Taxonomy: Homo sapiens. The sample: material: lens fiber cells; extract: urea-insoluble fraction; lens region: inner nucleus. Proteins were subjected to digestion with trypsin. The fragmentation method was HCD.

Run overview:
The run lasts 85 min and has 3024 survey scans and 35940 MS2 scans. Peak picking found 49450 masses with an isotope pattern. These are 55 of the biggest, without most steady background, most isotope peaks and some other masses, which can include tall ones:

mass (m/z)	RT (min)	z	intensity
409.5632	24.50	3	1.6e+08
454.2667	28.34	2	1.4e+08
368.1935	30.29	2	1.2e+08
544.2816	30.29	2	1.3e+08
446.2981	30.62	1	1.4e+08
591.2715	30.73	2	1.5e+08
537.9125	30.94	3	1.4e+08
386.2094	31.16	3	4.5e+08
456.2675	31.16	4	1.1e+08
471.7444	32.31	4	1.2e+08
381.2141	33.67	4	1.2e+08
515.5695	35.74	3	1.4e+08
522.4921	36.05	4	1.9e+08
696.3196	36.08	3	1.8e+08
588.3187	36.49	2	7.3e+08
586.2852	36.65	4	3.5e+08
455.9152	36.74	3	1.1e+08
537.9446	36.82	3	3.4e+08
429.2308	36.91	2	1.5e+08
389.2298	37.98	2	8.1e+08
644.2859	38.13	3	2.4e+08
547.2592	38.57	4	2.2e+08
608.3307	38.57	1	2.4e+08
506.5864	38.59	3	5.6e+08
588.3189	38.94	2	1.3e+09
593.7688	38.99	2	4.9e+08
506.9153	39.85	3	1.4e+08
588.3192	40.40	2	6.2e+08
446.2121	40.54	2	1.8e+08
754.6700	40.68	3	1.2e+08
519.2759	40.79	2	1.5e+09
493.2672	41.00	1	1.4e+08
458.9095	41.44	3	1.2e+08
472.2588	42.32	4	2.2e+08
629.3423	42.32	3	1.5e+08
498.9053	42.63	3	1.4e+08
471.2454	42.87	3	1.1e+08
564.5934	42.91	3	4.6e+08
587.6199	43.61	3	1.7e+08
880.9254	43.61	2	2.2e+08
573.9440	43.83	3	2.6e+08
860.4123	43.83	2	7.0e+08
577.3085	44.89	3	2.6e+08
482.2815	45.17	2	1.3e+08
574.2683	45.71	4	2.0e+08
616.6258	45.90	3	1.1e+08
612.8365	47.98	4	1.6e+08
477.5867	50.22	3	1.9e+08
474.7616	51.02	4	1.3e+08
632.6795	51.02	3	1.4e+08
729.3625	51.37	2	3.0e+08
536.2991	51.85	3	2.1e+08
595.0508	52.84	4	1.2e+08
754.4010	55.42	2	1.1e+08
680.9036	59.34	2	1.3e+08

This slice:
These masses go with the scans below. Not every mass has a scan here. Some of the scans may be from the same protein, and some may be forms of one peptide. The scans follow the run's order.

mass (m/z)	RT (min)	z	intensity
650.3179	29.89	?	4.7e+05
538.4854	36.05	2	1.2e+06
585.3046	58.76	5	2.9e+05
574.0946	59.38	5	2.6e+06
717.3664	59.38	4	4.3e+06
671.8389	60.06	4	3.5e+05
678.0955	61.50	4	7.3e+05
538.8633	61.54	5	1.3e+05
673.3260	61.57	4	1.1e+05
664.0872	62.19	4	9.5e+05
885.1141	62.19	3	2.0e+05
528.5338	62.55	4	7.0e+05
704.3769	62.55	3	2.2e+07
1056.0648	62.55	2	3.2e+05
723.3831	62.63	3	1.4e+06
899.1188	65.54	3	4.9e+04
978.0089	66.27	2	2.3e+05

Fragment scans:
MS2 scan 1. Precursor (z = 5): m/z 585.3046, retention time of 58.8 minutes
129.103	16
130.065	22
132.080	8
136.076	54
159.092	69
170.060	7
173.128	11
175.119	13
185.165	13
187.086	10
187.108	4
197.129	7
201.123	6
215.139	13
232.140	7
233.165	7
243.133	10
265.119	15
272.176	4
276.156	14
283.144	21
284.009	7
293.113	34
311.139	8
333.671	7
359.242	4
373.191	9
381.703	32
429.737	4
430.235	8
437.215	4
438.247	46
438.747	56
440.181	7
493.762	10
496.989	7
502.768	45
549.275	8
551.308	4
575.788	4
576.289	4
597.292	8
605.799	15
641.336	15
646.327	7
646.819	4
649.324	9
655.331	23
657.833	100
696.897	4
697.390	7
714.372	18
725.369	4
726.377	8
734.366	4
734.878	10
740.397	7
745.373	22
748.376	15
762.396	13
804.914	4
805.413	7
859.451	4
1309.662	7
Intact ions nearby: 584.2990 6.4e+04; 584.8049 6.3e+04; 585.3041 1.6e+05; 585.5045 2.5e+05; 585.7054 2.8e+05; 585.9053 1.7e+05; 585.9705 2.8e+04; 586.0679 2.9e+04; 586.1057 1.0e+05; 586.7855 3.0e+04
Proposed sequence: EIH(+57.02)SC(+57.02)KVLEGVWIFYELPNYRGR
Estimated confidence: tentative
Not ruled out: (+57.02)-EIHSC(+57.02)KVLEGVWIFYELPNYRGR (speculative); EIHSC(+57.02)K(+57.02)VLEGVWIFYELPNYRGR (speculative)
Positional isomers that this scan does not fully resolve.
Protein: Gamma-crystallin S (CRYGS, P22914), if the peptide is right
Fragment assignments (best match): y1 (175.119), y2 (232.140), y4 (551.308), y4^2+ (276.156), y6 (762.396), y6^2+ (381.703), y7^2+ (438.247), y8^2+ (502.768), y10^2+ (657.833), y11^2+ (714.372), b2 (243.133), b3 (437.215), b10^2+ (605.799), b11 (1309.662), b11^2+ (655.331), b12^2+ (748.376), b13^2+ (804.914), y6-NH3 (745.373), y6-NH3^2+ (373.191), y7-NH3^2+ (429.737), y8-H2O^2+ (493.762), y9-NH3^2+ (575.788), y10-NH3^2+ (649.324), b10-NH3^2+ (597.292), b11-H2O^2+ (646.327), b11-NH3^2+ (646.819), a2 (215.139), int. YE-CO (265.119), int. FY-CO (283.144), int. YE (293.113), int. FY (311.139), int. FYE (440.181), Imm-Y (136.076), Imm-W (159.092), y9-NH3^2+ iso1 (576.289), b13^2+ iso1 (805.413)

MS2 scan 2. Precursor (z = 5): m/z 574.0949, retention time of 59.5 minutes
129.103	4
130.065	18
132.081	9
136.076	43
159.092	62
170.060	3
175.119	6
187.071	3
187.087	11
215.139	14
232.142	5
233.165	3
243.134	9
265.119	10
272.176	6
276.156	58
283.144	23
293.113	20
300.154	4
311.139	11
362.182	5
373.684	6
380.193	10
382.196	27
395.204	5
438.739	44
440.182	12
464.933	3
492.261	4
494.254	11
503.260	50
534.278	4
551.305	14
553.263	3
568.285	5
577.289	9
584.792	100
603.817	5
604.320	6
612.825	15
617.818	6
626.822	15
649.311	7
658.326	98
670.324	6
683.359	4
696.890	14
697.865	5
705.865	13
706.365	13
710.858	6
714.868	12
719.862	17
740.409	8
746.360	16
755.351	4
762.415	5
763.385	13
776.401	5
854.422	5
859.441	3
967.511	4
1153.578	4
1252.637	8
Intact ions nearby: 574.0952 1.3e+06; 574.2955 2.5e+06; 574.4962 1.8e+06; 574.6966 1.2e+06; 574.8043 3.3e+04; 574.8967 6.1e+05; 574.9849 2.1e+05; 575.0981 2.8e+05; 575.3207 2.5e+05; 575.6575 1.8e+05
Proposed sequence: EIHSC(+57.02)KVLEGVWIFYELPN(+0.98)YRGR
Estimated confidence: firm
Protein: Gamma-crystallin S (CRYGS, P22914)
Fragment assignments: y1 (175.119), y2 (232.142), y4 (551.305), y4^2+ (276.156), y6 (763.385), y6^2+ (382.196), y7^2+ (438.739), y8^2+ (503.260), y9^2+ (584.792), y10^2+ (658.326), y11^2+ (714.868), b2 (243.134), b3 (380.193), b6 (755.351), b7 (854.422), b8 (967.511), b10 (1153.578), b10^2+ (577.289), b11 (1252.637), b11^2+ (626.822), b12^2+ (719.862), b13^2+ (776.401), y4-NH3 (534.278), y5-NH3 (649.311), y6-NH3 (746.360), y6-NH3^2+ (373.684), y7-NH3 (859.441), y8-H2O^2+ (494.254), y11-H2O^2+ (705.865), b3-H2O (362.182), b10-H2O^2+ (568.285), b11-H2O^2+ (617.818), b12-H2O^2+ (710.858), a2 (215.139), int. EG (187.071), int. YE-CO (265.119), int. FY-CO (283.144), int. YE (293.113), int. LEG (300.154), int. FY (311.139), int. FYE (440.182), int. IFYE (553.263), Imm-Y (136.076), Imm-W (159.092), y11-H2O^2+ iso1 (706.365)

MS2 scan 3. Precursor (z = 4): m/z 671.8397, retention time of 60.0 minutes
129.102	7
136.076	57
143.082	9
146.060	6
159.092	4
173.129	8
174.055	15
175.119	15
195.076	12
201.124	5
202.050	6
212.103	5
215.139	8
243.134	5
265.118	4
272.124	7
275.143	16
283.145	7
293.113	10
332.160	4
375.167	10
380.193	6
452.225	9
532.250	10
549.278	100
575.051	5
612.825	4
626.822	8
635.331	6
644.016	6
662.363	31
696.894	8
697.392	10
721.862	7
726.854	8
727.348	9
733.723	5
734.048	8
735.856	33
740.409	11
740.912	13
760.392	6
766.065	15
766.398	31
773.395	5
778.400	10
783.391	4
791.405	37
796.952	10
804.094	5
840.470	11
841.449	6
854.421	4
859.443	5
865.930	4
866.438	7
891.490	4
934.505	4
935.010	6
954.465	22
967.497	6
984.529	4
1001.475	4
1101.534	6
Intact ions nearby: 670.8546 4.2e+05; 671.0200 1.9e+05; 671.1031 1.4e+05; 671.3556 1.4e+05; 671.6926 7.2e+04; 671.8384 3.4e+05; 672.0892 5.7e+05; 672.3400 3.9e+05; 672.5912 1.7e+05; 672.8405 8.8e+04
Against scan 2, this peptide measures about 182.11 Da lighter. Recurring here: scan 2's b2, b3, b7, b8, b11^2+ and y1.
Proposed sequence: EIHSC(+57.02)KVLEGVW(+31.99)IFYELPNYR
Estimated confidence: good
Protein: Gamma-crystallin S (CRYGS, P22914)
Fragment assignments: y1 (175.119), y3 (452.225), y4 (549.278), y4^2+ (275.143), y5 (662.363), y6 (791.405), y7 (954.465), y8 (1101.534), b2 (243.134), b3 (380.193), b7 (854.421), b8 (967.497), b11^2+ (626.822), b12^2+ (735.856), b14^2+ (865.930), y4-NH3 (532.250), y6-H2O (773.395), b12-H2O^2+ (726.854), b12-NH3^2+ (727.348), b13-H2O^2+ (783.391), a2 (215.139), int. PN (212.103), int. YE-CO (265.118), int. YE (293.113), int. W(+31.99)I (332.160), int. GVW(+31.99) (375.167), Imm-Y (136.076), Imm-W (159.092), b14^2+ iso1 (866.438)

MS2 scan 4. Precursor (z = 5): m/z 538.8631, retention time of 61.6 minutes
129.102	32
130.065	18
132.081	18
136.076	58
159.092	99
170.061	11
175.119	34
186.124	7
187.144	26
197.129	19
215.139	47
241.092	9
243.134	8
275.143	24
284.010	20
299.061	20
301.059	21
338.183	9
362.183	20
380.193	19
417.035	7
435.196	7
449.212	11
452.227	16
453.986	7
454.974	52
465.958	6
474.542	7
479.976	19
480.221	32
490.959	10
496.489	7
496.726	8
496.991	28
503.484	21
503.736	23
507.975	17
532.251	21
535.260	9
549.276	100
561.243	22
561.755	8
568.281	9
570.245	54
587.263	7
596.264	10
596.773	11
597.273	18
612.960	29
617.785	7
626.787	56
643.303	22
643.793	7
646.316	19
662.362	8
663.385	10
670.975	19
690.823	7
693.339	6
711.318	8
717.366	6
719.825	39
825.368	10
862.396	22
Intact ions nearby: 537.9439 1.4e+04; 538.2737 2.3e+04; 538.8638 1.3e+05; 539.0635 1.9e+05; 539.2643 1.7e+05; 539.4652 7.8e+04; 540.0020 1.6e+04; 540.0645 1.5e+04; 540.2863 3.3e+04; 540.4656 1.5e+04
Compared with scan 3, this peptide measures about 5.95 Da heavier. The peaks in common include that scan's b2, b3, y1, y3, y4, y4^2+ and y5.
Proposed sequence: EIHSC(+57.02)KVLEGVWIFYELPNYR and a calcium ion in place of two protons (+37.947 Da), position not fixed by the fragments
Estimated confidence: good
Protein: Gamma-crystallin S (CRYGS, P22914)
Fragment assignments: y1 (175.119), y2 (338.183), y3 (452.227), y4 (549.276), y4^2+ (275.143), y5 (662.362), y8^2+ (570.245), y9^2+ (626.787), y10^2+ (719.825), y13^2+ (862.396), b2 (243.134), b3 (380.193), y3-NH3 (435.196), y4-NH3 (532.251), y8-H2O^2+ (561.243), y9-H2O^2+ (617.785), y10-NH3^2+ (711.318), b3-H2O (362.183), b4-H2O (449.212), b10-H2O^2+ (568.281), a2 (215.139), prec-H2O^5+ (535.260), Imm-Y (136.076), Imm-W (159.092)

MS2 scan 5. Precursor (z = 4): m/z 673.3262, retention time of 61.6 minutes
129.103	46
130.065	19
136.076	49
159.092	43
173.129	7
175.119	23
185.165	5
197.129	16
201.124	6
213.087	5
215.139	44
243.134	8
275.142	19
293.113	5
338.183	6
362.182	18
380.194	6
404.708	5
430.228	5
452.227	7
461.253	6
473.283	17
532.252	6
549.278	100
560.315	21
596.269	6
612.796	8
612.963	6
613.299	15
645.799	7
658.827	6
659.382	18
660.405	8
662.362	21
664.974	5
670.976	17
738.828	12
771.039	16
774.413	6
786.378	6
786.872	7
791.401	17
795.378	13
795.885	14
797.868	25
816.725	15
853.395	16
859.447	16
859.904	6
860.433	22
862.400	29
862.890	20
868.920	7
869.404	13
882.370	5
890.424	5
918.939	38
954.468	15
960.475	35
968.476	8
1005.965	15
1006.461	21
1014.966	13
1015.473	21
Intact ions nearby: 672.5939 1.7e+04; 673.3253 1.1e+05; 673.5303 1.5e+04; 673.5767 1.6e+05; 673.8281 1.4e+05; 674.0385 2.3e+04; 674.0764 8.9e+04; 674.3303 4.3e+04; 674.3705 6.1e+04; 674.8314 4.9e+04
Same neutral mass as scan 4, at another charge and at about the same time. A modification may sit on another residue here, which would move the fragments between the two sites. Recurring here: that scan's b3, y1, y2, y3, y4, y4^2+, y5 and y13^2+.
Proposed sequence: EIHSC(+57.02)KVLEGVWIFYELPNYR with a calcium ion in place of two protons (+37.947 Da); the site is not settled
Estimated confidence: good
Protein: Gamma-crystallin S (CRYGS, P22914)
Fragment assignments: y1 (175.119), y2 (338.183), y3 (452.227), y4 (549.278), y4^2+ (275.142), y5 (662.362), y6 (791.401), y7 (954.468), y13^2+ (862.400), y14^2+ (918.939), y15^2+ (968.476), y18^3+ (771.039), y19^3+ (816.725), y19^4+ (612.796), b2 (243.134), b3 (380.194), b10^2+ (596.269), b11^2+ (645.799), b12^2+ (738.828), b13^2+ (795.378), b14^2+ (868.920), b16^2+ (1014.966), y4-NH3 (532.252), y13-H2O^2+ (853.395), b3-H2O (362.182), b13-H2O^2+ (786.378), b13-NH3^2+ (786.872), b14-H2O^2+ (859.904), b16-H2O^2+ (1005.965), b16-NH3^2+ (1006.461), a2 (215.139), int. YE (293.113), Imm-Y (136.076), Imm-W (159.092), b13^2+ iso1 (795.885), b16^2+ iso1 (1015.473)

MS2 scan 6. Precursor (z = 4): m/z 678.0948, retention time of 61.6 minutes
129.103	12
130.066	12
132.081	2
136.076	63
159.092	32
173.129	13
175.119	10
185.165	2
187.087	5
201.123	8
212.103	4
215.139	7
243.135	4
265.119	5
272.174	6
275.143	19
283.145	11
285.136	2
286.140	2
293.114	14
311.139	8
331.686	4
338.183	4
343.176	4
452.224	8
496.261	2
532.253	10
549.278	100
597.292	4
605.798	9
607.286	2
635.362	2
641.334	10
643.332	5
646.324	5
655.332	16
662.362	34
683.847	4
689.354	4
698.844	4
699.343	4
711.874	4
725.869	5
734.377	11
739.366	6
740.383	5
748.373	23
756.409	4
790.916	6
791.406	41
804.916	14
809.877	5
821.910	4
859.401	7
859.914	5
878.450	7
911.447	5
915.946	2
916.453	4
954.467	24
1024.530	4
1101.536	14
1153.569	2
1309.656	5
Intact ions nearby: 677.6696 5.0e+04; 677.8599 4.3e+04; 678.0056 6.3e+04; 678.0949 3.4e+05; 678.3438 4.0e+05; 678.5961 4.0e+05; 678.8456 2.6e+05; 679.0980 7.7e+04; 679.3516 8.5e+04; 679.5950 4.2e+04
Proposed sequence: EIHSC(+57.02)K(+57.02)VLEGVWIFYELPNYR
Estimated confidence: speculative
Not ruled out: EIH(+57.02)SC(+57.02)KVLEGVWIFYELPNYR (speculative); (+57.02)-EIHSC(+57.02)KVLEGVWIFYELPNYR (speculative)
Positional isomers that this scan does not fully resolve.
Protein: Gamma-crystallin S (CRYGS, P22914), if the peptide is right
Fragment assignments (best match): y1 (175.119), y2 (338.183), y3 (452.224), y4 (549.278), y4^2+ (275.143), y5 (662.362), y5^2+ (331.686), y6 (791.406), y7 (954.467), y8 (1101.536), b2 (243.135), b7 (911.447), b8 (1024.530), b9 (1153.569), b10^2+ (605.798), b11 (1309.656), b11^2+ (655.332), b12^2+ (748.373), b13^2+ (804.916), b14^2+ (878.450), y4-NH3 (532.253), b10-NH3^2+ (597.292), b11-H2O^2+ (646.324), b12-H2O^2+ (739.366), a2 (215.139), int. PN (212.103), int. YE-CO (265.119), int. FY-CO (283.145), int. EGV (286.140), int. YE (293.114), int. FY (311.139), int. GVW (343.176), Imm-Y (136.076), Imm-W (159.092)

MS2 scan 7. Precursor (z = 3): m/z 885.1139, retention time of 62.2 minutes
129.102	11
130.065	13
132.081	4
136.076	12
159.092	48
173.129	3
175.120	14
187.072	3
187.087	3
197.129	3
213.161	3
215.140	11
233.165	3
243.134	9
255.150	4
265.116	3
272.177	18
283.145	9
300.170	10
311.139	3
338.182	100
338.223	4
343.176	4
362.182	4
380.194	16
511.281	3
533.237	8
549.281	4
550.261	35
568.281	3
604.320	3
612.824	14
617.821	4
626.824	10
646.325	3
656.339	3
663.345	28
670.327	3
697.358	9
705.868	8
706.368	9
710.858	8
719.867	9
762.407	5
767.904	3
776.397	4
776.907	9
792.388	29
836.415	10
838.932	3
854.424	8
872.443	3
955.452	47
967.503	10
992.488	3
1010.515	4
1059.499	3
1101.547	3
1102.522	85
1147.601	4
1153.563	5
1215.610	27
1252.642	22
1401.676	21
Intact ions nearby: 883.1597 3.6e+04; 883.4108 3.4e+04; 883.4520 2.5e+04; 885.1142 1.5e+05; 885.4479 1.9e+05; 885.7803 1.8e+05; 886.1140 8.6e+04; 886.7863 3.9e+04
Relative to scan 2, this peptide measures about 213.12 Da lighter. Recurring here: scan 2's b7, b8, b10, b11, b11^2+, b12^2+, b13^2+ and y1. Moved by the same mass: scan 2's y4 to 338.182 (y2 here), y6 to 550.261 (y4 here).
Proposed sequence: EIHSC(+57.02)KVLEGVWIFYELPN(+0.98)YR
Estimated confidence: firm
Protein: Gamma-crystallin S (CRYGS, P22914)
Fragment assignments: y1 (175.120), y2 (338.182), y4 (550.261), y5 (663.345), y6 (792.388), y7 (955.452), y8 (1102.522), y9 (1215.610), y10 (1401.676), b2 (243.134), b3 (380.194), b7 (854.424), b8 (967.503), b10 (1153.563), b11 (1252.642), b11^2+ (626.824), b12^2+ (719.867), b13^2+ (776.397), y4-NH3 (533.237), y5-NH3 (646.325), b3-H2O (362.182), b7-H2O (836.415), b10-H2O^2+ (568.281), b11-H2O^2+ (617.821), b12-H2O^2+ (710.858), a2 (215.140), int. EG (187.072), int. VL (213.161), int. WI-CO (272.177), int. FY-CO (283.145), int. WI (300.170), int. FY (311.139), int. GVW (343.176), Imm-Y (136.076), Imm-W (159.092)

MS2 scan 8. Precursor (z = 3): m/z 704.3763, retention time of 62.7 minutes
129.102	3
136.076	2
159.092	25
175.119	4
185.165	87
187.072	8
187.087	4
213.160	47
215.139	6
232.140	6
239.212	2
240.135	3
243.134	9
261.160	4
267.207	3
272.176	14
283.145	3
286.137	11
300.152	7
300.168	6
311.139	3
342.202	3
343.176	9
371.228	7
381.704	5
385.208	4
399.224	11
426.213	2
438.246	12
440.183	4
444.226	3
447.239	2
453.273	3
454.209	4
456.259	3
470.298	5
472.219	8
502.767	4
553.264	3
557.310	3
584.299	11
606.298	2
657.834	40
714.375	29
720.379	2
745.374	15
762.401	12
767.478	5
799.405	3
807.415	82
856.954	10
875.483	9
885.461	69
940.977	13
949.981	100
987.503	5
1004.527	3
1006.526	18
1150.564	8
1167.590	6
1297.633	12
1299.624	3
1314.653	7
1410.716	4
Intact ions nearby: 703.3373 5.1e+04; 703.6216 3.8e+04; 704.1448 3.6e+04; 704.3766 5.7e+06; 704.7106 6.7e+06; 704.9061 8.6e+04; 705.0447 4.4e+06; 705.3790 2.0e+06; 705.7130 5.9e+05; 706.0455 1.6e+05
Proposed sequence: VLEGVWIFYELPNYRGR
Estimated confidence: firm
Protein: Gamma-crystallin S (CRYGS, P22914)
Fragment assignments: y1 (175.119), y2 (232.140), y6 (762.401), y6^2+ (381.704), y7 (875.483), y7^2+ (438.246), y8 (1004.527), y8^2+ (502.767), y9 (1167.590), y9^2+ (584.299), y10 (1314.653), y10^2+ (657.834), y11^2+ (714.375), y12^2+ (807.415), y13^2+ (856.954), y14^2+ (885.461), y15^2+ (949.981), y16^2+ (1006.526), b2 (213.160), b3 (342.202), b4 (399.224), y6-NH3 (745.374), y8-NH3 (987.503), y9-NH3 (1150.564), y10-NH3 (1297.633), y11-NH3 (1410.716), y15-H2O^2+ (940.977), a2 (185.165), a4 (371.228), int. EG (187.072), int. LE-CO (215.139), int. LE (243.134), int. IF (261.160), int. FY-CO (283.145), int. FY (311.139), int. GVW (343.176), int. FYE (440.183), int. WIF (447.239), int. GVWI (456.259), int. EGVW (472.219), int. IFYE (553.264), Imm-Y (136.076), Imm-W (159.092)

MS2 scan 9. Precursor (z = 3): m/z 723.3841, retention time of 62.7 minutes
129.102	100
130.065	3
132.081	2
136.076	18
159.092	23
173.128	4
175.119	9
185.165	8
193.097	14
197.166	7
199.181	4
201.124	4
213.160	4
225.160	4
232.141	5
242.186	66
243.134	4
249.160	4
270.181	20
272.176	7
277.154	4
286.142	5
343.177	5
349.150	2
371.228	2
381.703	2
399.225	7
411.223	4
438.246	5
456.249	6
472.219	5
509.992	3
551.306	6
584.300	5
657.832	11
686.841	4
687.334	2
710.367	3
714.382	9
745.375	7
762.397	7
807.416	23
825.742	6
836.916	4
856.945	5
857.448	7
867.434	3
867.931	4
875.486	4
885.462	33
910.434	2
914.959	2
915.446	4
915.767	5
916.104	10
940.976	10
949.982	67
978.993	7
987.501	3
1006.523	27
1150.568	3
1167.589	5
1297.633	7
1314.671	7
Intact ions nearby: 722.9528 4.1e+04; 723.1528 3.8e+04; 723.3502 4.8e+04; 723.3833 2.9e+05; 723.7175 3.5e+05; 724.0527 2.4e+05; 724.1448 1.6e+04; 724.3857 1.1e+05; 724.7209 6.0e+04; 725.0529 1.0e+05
Relative to scan 8, this peptide measures about 57.02 Da heavier. Recurring here: scan 8's y10, y10^2+, y11^2+, y12^2+, y13^2+, y14^2+, y15^2+ and y16^2+. Shifted by that mass: that scan's b2 to 270.181, b3 to 399.225, b4 to 456.249.
Proposed sequence: (+57.02)-VLEGVWIFYELPNYRGR
Estimated confidence: good
Protein: Gamma-crystallin S (CRYGS, P22914)
Fragment assignments: y1 (175.119), y2 (232.141), y4 (551.306), y6 (762.397), y6^2+ (381.703), y7 (875.486), y7^2+ (438.246), y9 (1167.589), y9^2+ (584.300), y10 (1314.671), y10^2+ (657.832), y11^2+ (714.382), y12^2+ (807.416), y13^2+ (856.945), y14^2+ (885.462), y15^2+ (949.982), y16^2+ (1006.523), b2 (270.181), b3 (399.225), b4 (456.249), y6-NH3 (745.375), y8-NH3 (987.501), y9-NH3 (1150.568), y10-NH3 (1297.633), y15-H2O^2+ (940.976), a1 (129.102), a2 (242.186), a3 (371.228), int. LE (243.134), int. EGV (286.142), int. GVW (343.177), int. EGVW (472.219), Imm-Y (136.076), Imm-W (159.092), y13^2+ iso1 (857.448)

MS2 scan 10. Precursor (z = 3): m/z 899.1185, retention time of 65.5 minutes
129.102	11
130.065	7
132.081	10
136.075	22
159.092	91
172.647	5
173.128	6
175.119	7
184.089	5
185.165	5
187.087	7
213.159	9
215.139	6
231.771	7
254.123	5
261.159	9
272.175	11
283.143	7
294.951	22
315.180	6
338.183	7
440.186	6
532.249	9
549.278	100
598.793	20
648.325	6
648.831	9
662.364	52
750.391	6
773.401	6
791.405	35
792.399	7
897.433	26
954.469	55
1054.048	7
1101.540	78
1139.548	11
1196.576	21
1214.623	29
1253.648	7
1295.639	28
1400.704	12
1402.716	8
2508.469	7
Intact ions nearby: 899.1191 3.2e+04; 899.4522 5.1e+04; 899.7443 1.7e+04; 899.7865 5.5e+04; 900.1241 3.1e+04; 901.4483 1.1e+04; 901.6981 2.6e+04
Against scan 4, this peptide measures about 5.05 Da heavier. Shared peaks include scan 4's y1, y2, y4 and y5.
Proposed sequence: EIHSC(+57.02)K(+43.01)VLEGVWIFYELPNYR
Estimated confidence: good
Protein: Gamma-crystallin S (CRYGS, P22914)
Fragment assignments: y1 (175.119), y2 (338.183), y4 (549.278), y5 (662.364), y6 (791.405), y7 (954.469), y8 (1101.540), y9 (1214.623), y10 (1400.704), y11^2+ (750.391), b7 (897.433), b9 (1139.548), b10 (1196.576), b10^2+ (598.793), b11 (1295.639), b11^2+ (648.325), y4-NH3 (532.249), y6-H2O (773.401), a2 (215.139), int. VL-CO (185.165), int. VL (213.159), int. IF (261.159), Imm-Y (136.075), Imm-W (159.092)

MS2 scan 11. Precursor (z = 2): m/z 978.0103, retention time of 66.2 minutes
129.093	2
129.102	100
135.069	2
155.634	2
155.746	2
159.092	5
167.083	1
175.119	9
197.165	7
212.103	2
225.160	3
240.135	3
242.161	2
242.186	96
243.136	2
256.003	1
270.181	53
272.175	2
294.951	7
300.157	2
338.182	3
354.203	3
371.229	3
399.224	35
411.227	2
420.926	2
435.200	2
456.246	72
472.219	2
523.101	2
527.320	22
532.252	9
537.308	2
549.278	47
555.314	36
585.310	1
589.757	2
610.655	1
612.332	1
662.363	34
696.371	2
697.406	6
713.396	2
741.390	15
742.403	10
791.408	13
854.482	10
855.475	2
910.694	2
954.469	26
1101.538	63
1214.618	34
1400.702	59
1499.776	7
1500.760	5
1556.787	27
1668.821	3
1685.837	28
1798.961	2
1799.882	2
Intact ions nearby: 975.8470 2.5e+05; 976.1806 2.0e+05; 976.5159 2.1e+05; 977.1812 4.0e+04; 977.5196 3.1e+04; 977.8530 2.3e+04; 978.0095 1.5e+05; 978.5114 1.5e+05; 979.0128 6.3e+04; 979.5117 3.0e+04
Against scan 9, this peptide measures about 213.12 Da lighter. Shared peaks include that scan's b2, b3, b4 and y1. Shifted by that mass: that scan's y4 to 338.182 (y2 here), y6 to 549.278 (y4 here), y7 to 662.363 (y5 here), y9 to 954.469 (y7 here), y10 to 1101.538 (y8 here).
Proposed sequence: (+57.02)-VLEGVWIFYELPNYR
Estimated confidence: fair
Protein: Gamma-crystallin S (CRYGS, P22914), if the peptide is right
Fragment assignments: y1 (175.119), y2 (338.182), y4 (549.278), y5 (662.363), y6 (791.408), y7 (954.469), y8 (1101.538), y9 (1214.618), y10 (1400.702), y11 (1499.776), y12 (1556.787), y13 (1685.837), b2 (270.181), b3 (399.224), b4 (456.246), b5 (555.314), b6 (741.390), b7 (854.482), y3-NH3 (435.200), y4-NH3 (532.252), y13-NH3 (1668.821), b5-H2O (537.308), a1 (129.102), a2 (242.186), a3 (371.229), a5 (527.320), a6 (713.396), int. PN (212.103), int. LE (243.136), int. LEG (300.157), int. EGVW (472.219), Imm-W (159.092)

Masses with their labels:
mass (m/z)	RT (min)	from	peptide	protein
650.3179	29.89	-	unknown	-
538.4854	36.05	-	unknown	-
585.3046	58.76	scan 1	EIH(+57.02)SC(+57.02)KVLEGVWIFYELPNYRGR (only a guess)	CRYGS, if the peptide is right
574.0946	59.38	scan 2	EIHSC(+57.02)KVLEGVWIFYELPN(+0.98)YRGR	CRYGS
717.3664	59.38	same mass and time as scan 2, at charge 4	EIHSC(+57.02)KVLEGVWIFYELPN(+0.98)YRGR	CRYGS
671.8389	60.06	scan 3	EIHSC(+57.02)KVLEGVW(+31.99)IFYELPNYR	CRYGS
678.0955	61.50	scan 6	EIHSC(+57.02)K(+57.02)VLEGVWIFYELPNYR (only a guess)	CRYGS, if the peptide is right
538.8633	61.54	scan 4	EIHSC(+57.02)KVLEGVWIFYELPNYR and a calcium ion in place of two protons (+37.947 Da), position not fixed by the fragments	CRYGS
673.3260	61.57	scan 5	EIHSC(+57.02)KVLEGVWIFYELPNYR plus a calcium ion in place of two protons (+37.947 Da), site not determined	CRYGS
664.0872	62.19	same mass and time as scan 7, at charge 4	EIHSC(+57.02)KVLEGVWIFYELPN(+0.98)YR	CRYGS
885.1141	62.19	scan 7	EIHSC(+57.02)KVLEGVWIFYELPN(+0.98)YR	CRYGS
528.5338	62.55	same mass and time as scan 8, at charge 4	VLEGVWIFYELPNYRGR	CRYGS
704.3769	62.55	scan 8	VLEGVWIFYELPNYRGR	CRYGS
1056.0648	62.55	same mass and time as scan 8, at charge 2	VLEGVWIFYELPNYRGR	CRYGS
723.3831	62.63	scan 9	(+57.02)-VLEGVWIFYELPNYRGR	CRYGS
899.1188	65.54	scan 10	EIHSC(+57.02)K(+43.01)VLEGVWIFYELPNYR	CRYGS
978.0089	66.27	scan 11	(+57.02)-VLEGVWIFYELPNYR (uncertain)	CRYGS, if the peptide is right

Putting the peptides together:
- Scans 2, 3, 4, 5, 7, 8, 9 and 10: 3 peptides of Gamma-crystallin S (CRYGS, P22914). These scans cover residues 126-148 of its 178 residues. Scans 1, 6 and 11 may belong here too.